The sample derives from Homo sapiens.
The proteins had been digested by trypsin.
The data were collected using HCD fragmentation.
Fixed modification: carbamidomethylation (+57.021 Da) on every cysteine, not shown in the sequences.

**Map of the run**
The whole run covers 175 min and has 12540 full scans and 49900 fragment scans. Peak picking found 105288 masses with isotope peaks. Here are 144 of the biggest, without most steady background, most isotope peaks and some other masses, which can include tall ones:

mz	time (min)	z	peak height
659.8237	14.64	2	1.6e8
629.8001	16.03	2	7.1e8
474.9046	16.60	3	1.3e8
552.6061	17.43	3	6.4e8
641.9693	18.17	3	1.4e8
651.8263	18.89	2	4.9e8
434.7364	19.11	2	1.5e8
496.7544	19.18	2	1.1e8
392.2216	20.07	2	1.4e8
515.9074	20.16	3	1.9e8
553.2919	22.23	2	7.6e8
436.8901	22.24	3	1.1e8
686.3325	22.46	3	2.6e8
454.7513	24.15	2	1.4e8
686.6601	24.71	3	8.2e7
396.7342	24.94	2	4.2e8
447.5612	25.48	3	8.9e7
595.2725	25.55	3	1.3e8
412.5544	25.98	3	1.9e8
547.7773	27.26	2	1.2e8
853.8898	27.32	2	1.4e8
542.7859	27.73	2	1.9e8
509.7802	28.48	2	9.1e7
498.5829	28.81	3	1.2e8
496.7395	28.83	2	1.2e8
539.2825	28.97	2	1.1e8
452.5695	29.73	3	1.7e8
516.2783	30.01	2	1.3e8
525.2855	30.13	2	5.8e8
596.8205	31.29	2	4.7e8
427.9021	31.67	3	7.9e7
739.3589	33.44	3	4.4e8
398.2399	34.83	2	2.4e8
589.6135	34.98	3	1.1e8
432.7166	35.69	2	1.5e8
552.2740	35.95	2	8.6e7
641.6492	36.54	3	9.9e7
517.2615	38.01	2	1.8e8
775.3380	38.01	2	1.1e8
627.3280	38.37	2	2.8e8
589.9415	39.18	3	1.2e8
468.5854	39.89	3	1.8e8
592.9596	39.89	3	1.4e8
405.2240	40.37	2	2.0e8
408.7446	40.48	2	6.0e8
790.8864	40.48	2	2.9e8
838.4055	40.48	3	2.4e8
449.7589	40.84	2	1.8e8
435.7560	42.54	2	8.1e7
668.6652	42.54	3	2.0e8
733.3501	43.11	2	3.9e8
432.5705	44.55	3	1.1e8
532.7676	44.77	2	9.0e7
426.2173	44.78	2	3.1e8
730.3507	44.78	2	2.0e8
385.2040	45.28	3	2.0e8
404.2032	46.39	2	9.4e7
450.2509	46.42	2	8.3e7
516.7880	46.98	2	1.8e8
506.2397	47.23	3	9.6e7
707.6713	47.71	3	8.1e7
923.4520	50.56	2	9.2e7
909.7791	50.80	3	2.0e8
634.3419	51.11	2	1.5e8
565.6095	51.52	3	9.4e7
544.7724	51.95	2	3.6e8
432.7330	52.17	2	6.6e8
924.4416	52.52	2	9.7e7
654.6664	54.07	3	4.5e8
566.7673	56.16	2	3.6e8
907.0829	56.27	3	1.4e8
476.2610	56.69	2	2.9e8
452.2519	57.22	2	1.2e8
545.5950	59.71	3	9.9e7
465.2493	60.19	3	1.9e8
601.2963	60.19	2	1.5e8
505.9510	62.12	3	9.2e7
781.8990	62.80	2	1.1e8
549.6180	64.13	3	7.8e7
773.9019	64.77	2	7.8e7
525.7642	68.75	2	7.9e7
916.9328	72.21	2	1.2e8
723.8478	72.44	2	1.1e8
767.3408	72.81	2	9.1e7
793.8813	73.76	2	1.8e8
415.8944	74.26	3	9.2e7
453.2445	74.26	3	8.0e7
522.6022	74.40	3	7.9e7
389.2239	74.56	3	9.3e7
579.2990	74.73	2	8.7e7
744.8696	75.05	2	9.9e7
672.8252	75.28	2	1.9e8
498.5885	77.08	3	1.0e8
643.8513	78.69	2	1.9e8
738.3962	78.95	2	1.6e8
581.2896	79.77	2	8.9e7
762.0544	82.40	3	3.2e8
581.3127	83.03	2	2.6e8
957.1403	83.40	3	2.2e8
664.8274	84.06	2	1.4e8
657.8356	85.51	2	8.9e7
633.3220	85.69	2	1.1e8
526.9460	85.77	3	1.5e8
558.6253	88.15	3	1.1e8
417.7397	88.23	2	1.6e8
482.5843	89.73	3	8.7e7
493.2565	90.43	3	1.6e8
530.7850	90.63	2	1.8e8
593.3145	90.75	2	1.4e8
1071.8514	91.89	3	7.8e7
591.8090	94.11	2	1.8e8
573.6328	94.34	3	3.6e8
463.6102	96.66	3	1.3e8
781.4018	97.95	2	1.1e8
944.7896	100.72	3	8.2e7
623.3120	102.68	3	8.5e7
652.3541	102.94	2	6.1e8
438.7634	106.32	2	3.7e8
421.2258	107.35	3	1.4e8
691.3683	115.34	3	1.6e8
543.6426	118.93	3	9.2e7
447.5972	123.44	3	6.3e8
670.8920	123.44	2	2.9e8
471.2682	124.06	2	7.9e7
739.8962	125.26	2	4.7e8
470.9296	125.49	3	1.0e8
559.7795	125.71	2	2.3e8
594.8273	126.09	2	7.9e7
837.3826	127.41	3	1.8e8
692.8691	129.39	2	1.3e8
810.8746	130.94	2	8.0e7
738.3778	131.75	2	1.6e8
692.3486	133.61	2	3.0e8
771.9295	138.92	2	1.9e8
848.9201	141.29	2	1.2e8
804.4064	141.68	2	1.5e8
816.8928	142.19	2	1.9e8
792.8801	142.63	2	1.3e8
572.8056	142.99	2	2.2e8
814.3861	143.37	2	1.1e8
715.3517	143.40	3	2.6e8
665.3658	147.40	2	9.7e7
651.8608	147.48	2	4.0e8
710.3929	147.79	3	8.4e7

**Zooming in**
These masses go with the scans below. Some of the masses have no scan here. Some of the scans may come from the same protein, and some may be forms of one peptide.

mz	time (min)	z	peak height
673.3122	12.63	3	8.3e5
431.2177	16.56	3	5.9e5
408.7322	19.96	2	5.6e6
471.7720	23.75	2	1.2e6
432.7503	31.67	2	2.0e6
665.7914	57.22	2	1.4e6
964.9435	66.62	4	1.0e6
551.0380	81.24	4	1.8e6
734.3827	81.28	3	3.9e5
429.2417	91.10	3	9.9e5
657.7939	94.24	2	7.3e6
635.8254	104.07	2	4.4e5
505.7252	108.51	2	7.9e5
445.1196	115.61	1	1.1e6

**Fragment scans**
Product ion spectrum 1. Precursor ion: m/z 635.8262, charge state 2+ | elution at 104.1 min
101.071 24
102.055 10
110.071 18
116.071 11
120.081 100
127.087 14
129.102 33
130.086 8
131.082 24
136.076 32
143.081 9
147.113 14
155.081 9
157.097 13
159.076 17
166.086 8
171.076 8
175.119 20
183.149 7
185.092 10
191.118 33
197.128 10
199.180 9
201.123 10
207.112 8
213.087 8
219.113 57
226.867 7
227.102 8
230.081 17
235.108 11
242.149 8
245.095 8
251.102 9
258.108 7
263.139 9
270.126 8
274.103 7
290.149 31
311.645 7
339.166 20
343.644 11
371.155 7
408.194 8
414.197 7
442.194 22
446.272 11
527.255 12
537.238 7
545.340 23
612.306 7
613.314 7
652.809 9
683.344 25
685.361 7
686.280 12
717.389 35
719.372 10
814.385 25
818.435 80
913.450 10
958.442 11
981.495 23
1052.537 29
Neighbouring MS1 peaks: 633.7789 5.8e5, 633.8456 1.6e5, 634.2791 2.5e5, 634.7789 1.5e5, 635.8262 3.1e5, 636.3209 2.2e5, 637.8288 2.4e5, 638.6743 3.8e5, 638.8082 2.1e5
Call: FAAYTGDVSALR (confidence 99%)
Protein: Glutaminase kidney isoform, mitochondrial (GLS, O94925)
Fragment annotation:
y1 175.119
y4 446.272
y5 545.340
y7 717.389
y8 818.435
y9 981.495
y10 1052.537
b2 219.113
b3 290.149
a2 191.118
int(TG-CO) 131.082
int(AA) 143.081
int(TG) 159.076
int(AY-CO) 207.112
int(AY) 235.108
int(TGD) 274.103
Imm-F 120.081
Imm-Y 136.076

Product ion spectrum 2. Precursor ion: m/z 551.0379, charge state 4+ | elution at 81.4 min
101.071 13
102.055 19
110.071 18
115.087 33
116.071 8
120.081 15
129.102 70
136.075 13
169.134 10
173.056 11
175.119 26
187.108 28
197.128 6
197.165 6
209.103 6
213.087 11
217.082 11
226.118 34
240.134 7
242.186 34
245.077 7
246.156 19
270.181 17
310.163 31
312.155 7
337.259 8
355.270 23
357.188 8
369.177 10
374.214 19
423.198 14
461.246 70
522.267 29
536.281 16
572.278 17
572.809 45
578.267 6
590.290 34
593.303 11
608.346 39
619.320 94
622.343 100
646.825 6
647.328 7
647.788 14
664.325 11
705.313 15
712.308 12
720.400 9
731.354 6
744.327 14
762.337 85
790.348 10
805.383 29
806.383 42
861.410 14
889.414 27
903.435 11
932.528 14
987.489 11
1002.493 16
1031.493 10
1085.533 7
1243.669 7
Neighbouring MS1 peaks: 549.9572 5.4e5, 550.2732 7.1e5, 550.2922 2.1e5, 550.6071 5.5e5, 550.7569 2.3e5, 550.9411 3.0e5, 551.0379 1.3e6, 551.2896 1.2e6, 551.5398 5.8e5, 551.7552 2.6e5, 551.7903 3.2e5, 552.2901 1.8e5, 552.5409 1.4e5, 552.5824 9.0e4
Call: LKLPNQTHPDVPVGDESQAR (confidence 99%)
Protein: Serine--tRNA ligase, mitochondrial (SARS2, Q9NP81)
Fragment annotation:
y1 175.119
y2 246.156
y3 374.214
y4 461.246
y5 590.290
y6 705.313
y7 762.337
y8 861.410
b2 242.186
b3 355.270
b8 932.528
b10 2+ 572.809
b11 1243.669
b11 2+ 622.343
b13 2+ 720.400
y3-NH3 357.188
y5-H2O 572.278
y7-H2O 744.327
y11-NH3 2+ 578.267
b3-H2O 337.259
b3-H2O 2+ 169.134
int(GD) 173.056
int(VP) 197.128
int(PD) 213.087
int(ES) 217.082
int(DE) 245.077
int(PDV) 312.155
int(PVGD) 369.177
Imm-Q 101.071
Imm-E 102.055
Imm-H 110.071

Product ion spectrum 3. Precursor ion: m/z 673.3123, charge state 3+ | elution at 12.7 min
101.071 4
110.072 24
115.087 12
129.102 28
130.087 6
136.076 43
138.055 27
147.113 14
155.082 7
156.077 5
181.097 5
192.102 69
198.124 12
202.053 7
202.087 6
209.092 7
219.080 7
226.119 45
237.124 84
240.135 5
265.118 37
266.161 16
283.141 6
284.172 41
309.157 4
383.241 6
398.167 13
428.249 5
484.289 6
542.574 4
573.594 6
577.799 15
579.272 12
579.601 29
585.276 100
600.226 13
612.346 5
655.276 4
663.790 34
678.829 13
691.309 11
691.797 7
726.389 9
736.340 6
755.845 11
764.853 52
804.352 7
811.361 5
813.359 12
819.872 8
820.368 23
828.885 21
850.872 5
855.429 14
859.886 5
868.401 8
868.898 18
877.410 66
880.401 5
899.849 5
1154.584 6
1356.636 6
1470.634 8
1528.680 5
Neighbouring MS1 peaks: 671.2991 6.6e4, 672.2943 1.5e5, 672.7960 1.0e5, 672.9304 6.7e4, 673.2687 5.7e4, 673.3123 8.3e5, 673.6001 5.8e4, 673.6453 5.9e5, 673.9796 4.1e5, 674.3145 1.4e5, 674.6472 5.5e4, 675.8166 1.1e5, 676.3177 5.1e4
Call: YTPQGDSDNGKENQTVHK (confidence 99%)
Protein: Glutaminase kidney isoform, mitochondrial (GLS, O94925)
Fragment annotation:
y1 147.113
y2 284.172
y3 383.241
y4 484.289
y5 612.346
y6 726.389
y7 855.429
y10 1154.584
y10 2+ 577.799
y12 1356.636
y12 2+ 678.829
y13 2+ 736.340
y14 2+ 764.853
y15 2+ 828.885
y16 2+ 877.410
y16 3+ 585.276
b2 265.118
y1-H2O 129.102
y1-NH3 130.087
y2-H2O 266.161
y14-H2O 2+ 755.845
y15-H2O 2+ 819.872
y15-NH3 2+ 820.368
y16-H2O 2+ 868.401
y16-NH3 2+ 868.898
a2 237.124
int(PQ-CO) 198.124
int(PQ) 226.119
int(PQG) 283.141
int(PQGD) 398.167
int(PQGDSD) 600.226
Imm-Q 101.071
Imm-H 110.072
Imm-Y 136.076

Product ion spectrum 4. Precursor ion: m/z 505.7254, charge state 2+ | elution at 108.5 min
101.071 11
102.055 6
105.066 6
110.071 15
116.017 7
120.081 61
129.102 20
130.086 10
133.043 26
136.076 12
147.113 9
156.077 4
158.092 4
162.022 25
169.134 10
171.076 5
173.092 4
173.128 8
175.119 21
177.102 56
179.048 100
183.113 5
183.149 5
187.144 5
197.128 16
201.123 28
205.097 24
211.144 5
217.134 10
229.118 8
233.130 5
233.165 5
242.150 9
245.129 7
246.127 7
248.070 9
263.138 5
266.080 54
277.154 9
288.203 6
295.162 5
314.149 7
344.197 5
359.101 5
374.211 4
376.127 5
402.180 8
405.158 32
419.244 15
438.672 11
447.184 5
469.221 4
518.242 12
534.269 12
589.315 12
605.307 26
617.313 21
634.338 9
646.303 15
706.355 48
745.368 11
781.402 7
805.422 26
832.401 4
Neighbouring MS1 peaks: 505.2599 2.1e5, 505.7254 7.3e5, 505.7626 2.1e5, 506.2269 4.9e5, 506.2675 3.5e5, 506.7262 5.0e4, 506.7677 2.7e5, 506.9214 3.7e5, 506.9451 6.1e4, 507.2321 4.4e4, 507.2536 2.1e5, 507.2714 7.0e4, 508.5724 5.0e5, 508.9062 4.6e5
Call: VPFCLQSC (confidence 98%)
Protein: Glutaminase kidney isoform, mitochondrial (GLS, O94925)
Fragment annotation:
y1 179.048
y2 266.080
b2 197.128
b3 344.197
b5 617.313
b6 745.368
b7 832.401
y2-H2O 248.070
y3-H2O 376.127
a2 169.134
a5 589.315
int(CLQ) 402.180
int(PFC) 405.158
int(PFCL) 518.242
int(PFCLQ) 646.303
Imm-Q 101.071
Imm-F 120.081
Imm-C(cam) 133.043

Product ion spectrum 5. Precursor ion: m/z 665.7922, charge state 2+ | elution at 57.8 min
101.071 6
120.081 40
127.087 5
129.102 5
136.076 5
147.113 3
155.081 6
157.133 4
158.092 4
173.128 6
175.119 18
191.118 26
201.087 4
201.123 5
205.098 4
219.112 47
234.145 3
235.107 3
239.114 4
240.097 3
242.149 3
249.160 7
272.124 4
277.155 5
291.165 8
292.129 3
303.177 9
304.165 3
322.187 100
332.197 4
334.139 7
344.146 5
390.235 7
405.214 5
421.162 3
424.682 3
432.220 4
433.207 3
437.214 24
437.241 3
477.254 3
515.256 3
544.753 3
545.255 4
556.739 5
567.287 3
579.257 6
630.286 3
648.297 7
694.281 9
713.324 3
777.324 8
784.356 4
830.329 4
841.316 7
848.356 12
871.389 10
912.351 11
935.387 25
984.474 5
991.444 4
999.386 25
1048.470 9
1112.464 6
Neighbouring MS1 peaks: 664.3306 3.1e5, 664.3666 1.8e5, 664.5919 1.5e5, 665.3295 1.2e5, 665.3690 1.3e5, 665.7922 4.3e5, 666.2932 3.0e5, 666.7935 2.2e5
Call: FALSAM[Oxidation]DM[Oxidation]EQR (confidence 99%)
Protein: Glutaminase kidney isoform, mitochondrial (GLS, O94925)
Fragment annotation:
y1 175.119
y2 303.177
y3 432.220
y4 579.257
y5 694.281
y6 841.316
y6 2+ 421.162
y7 912.351
y8 999.386
y9 1112.464
y9 2+ 556.739
b2 219.112
b3 332.197
y1-NH3 158.092
y4-CH4SO 515.256
y5-CH4SO 630.286
y7-CH4SO 848.356
y8-CH4SO 935.387
y9-CH4SO 1048.470
a2 191.118
Imm-Q 101.071
Imm-F 120.081

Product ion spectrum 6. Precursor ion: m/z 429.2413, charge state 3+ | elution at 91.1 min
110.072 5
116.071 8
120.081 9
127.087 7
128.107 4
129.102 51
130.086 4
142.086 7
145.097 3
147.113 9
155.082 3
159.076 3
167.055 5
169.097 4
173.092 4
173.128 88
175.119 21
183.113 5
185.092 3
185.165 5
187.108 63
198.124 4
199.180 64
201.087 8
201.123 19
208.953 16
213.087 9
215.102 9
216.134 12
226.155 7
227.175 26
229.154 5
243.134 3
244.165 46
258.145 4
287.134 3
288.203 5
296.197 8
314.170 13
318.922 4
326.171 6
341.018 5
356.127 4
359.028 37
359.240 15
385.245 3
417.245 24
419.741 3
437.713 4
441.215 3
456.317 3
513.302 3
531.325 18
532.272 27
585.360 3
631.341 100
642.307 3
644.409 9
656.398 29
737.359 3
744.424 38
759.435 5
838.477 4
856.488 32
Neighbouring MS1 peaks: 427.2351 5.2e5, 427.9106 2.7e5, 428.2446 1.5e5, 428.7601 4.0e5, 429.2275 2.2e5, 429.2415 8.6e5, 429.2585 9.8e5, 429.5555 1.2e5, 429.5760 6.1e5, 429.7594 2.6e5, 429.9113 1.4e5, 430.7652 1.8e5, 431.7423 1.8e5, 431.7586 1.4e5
Call: DVSKPDLTAALR (confidence 99%)
Protein: Vimentin (VIM, P08670)
Fragment annotation:
y1 175.119
y2 288.203
y3 359.240
y5 531.325
y6 644.409
y7 759.435
y8 856.488
b2 215.102
b6 642.307
y8-H2O 838.477
y8-H2O 2+ 419.741
a2 187.108

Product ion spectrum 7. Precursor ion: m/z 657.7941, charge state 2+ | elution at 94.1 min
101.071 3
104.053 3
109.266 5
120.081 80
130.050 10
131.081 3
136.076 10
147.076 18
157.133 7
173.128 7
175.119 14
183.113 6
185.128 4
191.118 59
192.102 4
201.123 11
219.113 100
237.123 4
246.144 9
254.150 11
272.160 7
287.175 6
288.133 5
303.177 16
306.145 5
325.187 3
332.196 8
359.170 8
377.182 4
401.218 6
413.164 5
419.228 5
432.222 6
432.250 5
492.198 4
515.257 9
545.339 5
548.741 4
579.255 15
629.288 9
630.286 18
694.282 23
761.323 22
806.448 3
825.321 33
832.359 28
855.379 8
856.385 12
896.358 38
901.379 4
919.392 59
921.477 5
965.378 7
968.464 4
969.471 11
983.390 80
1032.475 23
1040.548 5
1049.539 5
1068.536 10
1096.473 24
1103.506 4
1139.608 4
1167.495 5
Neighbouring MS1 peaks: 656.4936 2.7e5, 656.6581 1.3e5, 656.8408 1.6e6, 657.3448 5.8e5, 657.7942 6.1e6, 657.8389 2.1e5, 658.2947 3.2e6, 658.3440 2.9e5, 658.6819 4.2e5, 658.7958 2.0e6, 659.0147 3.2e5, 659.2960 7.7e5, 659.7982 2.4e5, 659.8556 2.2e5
Compared with scan 5, the neutral mass is about 16.00 Da lighter. Recurring here: that scan's b2, b3, y1, y2, y3, y4 and y5. Shifted by that mass, divided by the ion's charge: scan 5's y6 to 825.321, y6 2+ to 413.164, y7 to 896.358, y8 to 983.390, y9 to 1096.473.
Call: FALSAMDM[Oxidation]EQR (confidence 99%)
Protein: Glutaminase kidney isoform, mitochondrial (GLS, O94925)
Fragment annotation:
y1 175.119
y2 303.177
y3 432.222
y4 579.255
y5 694.282
y6 825.321
y6 2+ 413.164
y7 896.358
y8 983.390
y8 2+ 492.198
y9 1096.473
y9 2+ 548.741
b2 219.113
b3 332.196
b4 419.228
y4-CH4SO 515.257
y5-CH4SO 630.286
y6-CH4SO 761.323
y7-CH4SO 832.359
y8-CH4SO 919.392
y8-H2O 965.378
y9-CH4SO 1032.475
y10-CH4SO 1103.506
b4-H2O 401.218
a2 191.118
int(AL-CO) 157.133
int(LS-CO) 173.128
int(LS-H2O) 183.113
int(AL) 185.128
int(LS) 201.123
int(ALS-H2O) 254.150
int(ALS) 272.160
Imm-Q 101.071
Imm-M 104.053
Imm-F 120.081

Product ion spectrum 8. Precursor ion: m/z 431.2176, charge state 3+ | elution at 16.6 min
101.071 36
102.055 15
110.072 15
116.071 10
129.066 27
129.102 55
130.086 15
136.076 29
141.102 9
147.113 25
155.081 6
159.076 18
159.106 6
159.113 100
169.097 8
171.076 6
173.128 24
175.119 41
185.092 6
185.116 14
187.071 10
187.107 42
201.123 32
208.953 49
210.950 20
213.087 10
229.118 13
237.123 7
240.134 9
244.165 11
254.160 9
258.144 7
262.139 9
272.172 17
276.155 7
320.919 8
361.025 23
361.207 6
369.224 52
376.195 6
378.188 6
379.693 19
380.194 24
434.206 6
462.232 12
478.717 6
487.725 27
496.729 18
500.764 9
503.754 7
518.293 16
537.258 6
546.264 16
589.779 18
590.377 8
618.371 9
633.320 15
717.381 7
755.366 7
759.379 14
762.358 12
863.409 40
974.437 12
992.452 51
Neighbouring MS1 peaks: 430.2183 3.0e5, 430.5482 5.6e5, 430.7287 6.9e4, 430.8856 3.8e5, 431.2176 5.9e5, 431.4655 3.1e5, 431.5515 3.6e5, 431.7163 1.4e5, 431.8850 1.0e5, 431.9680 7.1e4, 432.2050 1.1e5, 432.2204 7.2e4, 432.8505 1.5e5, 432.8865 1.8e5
Call: ISVWICQEEK (confidence 99%)
Protein: Ras association domain-containing protein 10 (RASSF10, A6NK89)
Fragment annotation:
y1 147.113
y2 276.155
y7 992.452
y7 2+ 496.729
y8 2+ 546.264
y9 2+ 589.779
b2 201.123
b6 759.379
y1-H2O 129.102
y1-NH3 130.086
y2-H2O 258.144
y7-H2O 974.437
y7-H2O 2+ 487.725
y8-H2O 2+ 537.258
a2 173.128
Imm-Q 101.071
Imm-E 102.055

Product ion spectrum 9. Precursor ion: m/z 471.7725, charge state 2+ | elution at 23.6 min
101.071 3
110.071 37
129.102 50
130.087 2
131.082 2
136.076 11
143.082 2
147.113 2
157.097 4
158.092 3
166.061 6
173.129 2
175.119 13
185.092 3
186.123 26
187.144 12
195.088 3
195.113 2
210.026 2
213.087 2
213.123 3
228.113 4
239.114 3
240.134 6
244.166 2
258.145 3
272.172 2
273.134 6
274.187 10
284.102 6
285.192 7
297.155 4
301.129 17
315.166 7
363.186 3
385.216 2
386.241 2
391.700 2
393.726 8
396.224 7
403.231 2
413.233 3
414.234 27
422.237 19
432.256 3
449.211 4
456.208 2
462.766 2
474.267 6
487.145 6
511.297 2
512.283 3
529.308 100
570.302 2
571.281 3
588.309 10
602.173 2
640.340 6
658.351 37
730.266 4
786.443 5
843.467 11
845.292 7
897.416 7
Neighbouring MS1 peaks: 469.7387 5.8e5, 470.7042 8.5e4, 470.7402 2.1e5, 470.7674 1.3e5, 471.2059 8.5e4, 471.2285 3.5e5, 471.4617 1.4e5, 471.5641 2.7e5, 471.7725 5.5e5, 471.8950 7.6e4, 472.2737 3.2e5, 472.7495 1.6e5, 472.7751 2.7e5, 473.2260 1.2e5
Call: VGKEPSGLR (confidence 99%)
Protein: Glutaminase kidney isoform, mitochondrial (GLS, O94925) (or a close relative)
Fragment annotation:
y1 175.119
y4 432.256
y5 529.308
y6 658.351
y7 786.443
y7 2+ 393.726
y8 843.467
y8 2+ 422.237
b2 157.097
b3 285.192
b4 414.234
y1-NH3 158.092
y5-NH3 512.283
y6-H2O 640.340
y7-NH3 2+ 385.216
y8-H2O 2+ 413.233
b4-H2O 396.224
a2 129.102
a4 386.241
parent-H2O 2+ 462.766
int(PS) 185.092
int(GK) 186.123
int(KE-H2O) 240.134
int(KE) 258.145
int(GKE-H2O) 297.155
int(GKE) 315.166

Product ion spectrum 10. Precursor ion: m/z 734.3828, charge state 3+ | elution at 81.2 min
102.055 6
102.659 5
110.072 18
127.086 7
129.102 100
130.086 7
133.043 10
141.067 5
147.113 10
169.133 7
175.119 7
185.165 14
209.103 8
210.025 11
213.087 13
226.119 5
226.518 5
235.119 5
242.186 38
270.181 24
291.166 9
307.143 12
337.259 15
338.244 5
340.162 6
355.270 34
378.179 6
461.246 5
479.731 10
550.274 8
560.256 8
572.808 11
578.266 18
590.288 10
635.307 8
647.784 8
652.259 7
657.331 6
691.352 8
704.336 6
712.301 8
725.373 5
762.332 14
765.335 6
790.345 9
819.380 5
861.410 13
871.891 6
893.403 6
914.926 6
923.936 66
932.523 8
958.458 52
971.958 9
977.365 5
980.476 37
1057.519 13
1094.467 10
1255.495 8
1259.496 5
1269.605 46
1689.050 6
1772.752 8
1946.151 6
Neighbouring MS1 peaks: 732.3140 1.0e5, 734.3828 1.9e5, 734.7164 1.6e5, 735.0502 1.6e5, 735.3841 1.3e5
The same neutral mass as scan 2, in a different charge state and at about the same time. The peaks in common include scan 2's b3, b8, b10 2+, y1, y4, y5, y7 and y8.
Call: LKLPNQTHPDVPVGDESQAR (confidence 99%)
Protein: Serine--tRNA ligase, mitochondrial (SARS2, Q9NP81)
Fragment annotation:
y1 175.119
y4 461.246
y5 590.288
y7 762.332
y8 861.410
y9 958.458
y9 2+ 479.731
y10 1057.519
y12 1269.605
y12 2+ 635.307
y17 2+ 923.936
y18 2+ 980.476
b2 242.186
b3 355.270
b8 932.523
b10 2+ 572.808
y11-NH3 2+ 578.266
y17-H2O 2+ 914.926
y18-NH3 2+ 971.958
b3-H2O 337.259
b3-NH3 338.244
b3-H2O 2+ 169.133
int(PD) 213.087
int(HP) 235.119
int(PNQ) 340.162
Imm-E 102.055
Imm-H 110.072

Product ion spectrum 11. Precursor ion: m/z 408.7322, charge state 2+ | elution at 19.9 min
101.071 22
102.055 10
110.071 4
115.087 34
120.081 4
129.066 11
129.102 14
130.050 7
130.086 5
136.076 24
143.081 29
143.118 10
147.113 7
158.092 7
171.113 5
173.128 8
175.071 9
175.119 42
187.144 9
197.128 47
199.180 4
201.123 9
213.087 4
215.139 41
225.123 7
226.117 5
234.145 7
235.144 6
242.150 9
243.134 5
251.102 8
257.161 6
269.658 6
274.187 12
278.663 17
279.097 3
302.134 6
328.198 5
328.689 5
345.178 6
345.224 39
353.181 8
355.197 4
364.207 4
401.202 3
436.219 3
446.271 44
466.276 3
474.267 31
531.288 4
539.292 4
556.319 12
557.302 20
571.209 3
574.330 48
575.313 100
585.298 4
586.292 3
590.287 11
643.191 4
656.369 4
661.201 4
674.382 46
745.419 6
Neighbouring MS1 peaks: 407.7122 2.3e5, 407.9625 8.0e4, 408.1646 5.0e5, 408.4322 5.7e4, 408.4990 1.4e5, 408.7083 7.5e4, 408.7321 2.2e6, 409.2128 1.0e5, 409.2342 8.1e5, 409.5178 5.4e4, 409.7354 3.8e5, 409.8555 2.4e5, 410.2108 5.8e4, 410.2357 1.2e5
Call: AAVTEAVR (confidence 90%)
Protein: Serine--tRNA ligase, mitochondrial (SARS2, Q9NP81)
Fragment annotation:
y1 175.119
y2 274.187
y3 345.224
y4 474.267
y5 575.313
y6 674.382
y7 745.419
b2 143.081
b3 242.150
y1-NH3 158.092
y2-NH3 257.161
y3-NH3 328.198
y5-H2O 557.302
y6-H2O 656.369
y6-H2O 2+ 328.689
y7-H2O 2+ 364.207
a2 115.087
int(AV-CO) 143.118
int(AV) 171.113
int(VT-CO) 173.128
int(VT) 201.123
int(TEA) 302.134
int(AVTE) 401.202
Imm-E 102.055

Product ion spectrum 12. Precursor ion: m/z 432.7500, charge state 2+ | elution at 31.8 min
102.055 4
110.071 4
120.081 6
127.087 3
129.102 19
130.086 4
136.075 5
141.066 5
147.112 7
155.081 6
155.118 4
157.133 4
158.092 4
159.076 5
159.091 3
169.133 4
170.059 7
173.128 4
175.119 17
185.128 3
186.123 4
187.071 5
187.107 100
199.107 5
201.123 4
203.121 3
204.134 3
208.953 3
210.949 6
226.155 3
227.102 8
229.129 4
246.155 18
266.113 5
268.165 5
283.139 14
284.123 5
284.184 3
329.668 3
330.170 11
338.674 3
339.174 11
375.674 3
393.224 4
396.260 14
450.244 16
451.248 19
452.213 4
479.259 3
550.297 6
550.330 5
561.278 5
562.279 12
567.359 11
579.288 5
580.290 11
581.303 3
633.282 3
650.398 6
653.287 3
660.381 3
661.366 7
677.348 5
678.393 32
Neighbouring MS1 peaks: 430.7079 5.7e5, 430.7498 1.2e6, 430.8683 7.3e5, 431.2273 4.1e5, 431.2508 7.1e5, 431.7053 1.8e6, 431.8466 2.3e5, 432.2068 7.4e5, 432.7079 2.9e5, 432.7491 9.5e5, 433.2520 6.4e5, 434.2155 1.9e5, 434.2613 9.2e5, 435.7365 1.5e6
Call: KPGLPGQPA (confidence 95%)
Protein: Serine--tRNA ligase, mitochondrial (SARS2, Q9NP81)
Fragment annotation:
y2 187.107
b2 226.155
b4 396.260
b6 550.330
b7 678.393
y5-NH3 452.213
b7-H2O 660.381
b7-NH3 661.366
a7 650.398
int(PGL) 268.165
int(PGQ) 283.139
int(PGLPGQ) 550.297

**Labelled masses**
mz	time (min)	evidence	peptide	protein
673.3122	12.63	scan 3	YTPQGDSDNGKENQTVHK	GLS
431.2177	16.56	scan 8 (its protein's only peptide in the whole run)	ISVWICQEEK	RASSF10 (rests on one peptide)
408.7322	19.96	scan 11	AAVTEAVR	SARS2
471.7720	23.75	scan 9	VGKEPSGLR	GLS (or a close relative)
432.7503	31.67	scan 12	KPGLPGQPA	SARS2
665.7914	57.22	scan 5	FALSAM[Oxidation]DM[Oxidation]EQR	GLS
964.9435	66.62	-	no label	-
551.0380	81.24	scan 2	LKLPNQTHPDVPVGDESQAR	SARS2
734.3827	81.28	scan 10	LKLPNQTHPDVPVGDESQAR	SARS2
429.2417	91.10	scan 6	DVSKPDLTAALR	VIM
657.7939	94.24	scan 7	FALSAMDM[Oxidation]EQR	GLS
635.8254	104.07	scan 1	FAAYTGDVSALR	GLS
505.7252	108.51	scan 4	VPFCLQSC	GLS
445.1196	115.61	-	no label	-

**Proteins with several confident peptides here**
- Scans 1, 3, 4, 5, 7 and 9: 5 peptides of Glutaminase kidney isoform, mitochondrial (GLS, O94925). These scans cover residues 280-287, 309-317, 559-570, 572-582 and 646-663 of its 669 residues. 1 of the peptides could also come from a close relative.
- Scans 2, 10, 11 and 12: 3 peptides of Serine--tRNA ligase, mitochondrial (SARS2, Q9NP81). These scans cover residues 111-118, 168-187 and 508-516 of its 518 residues.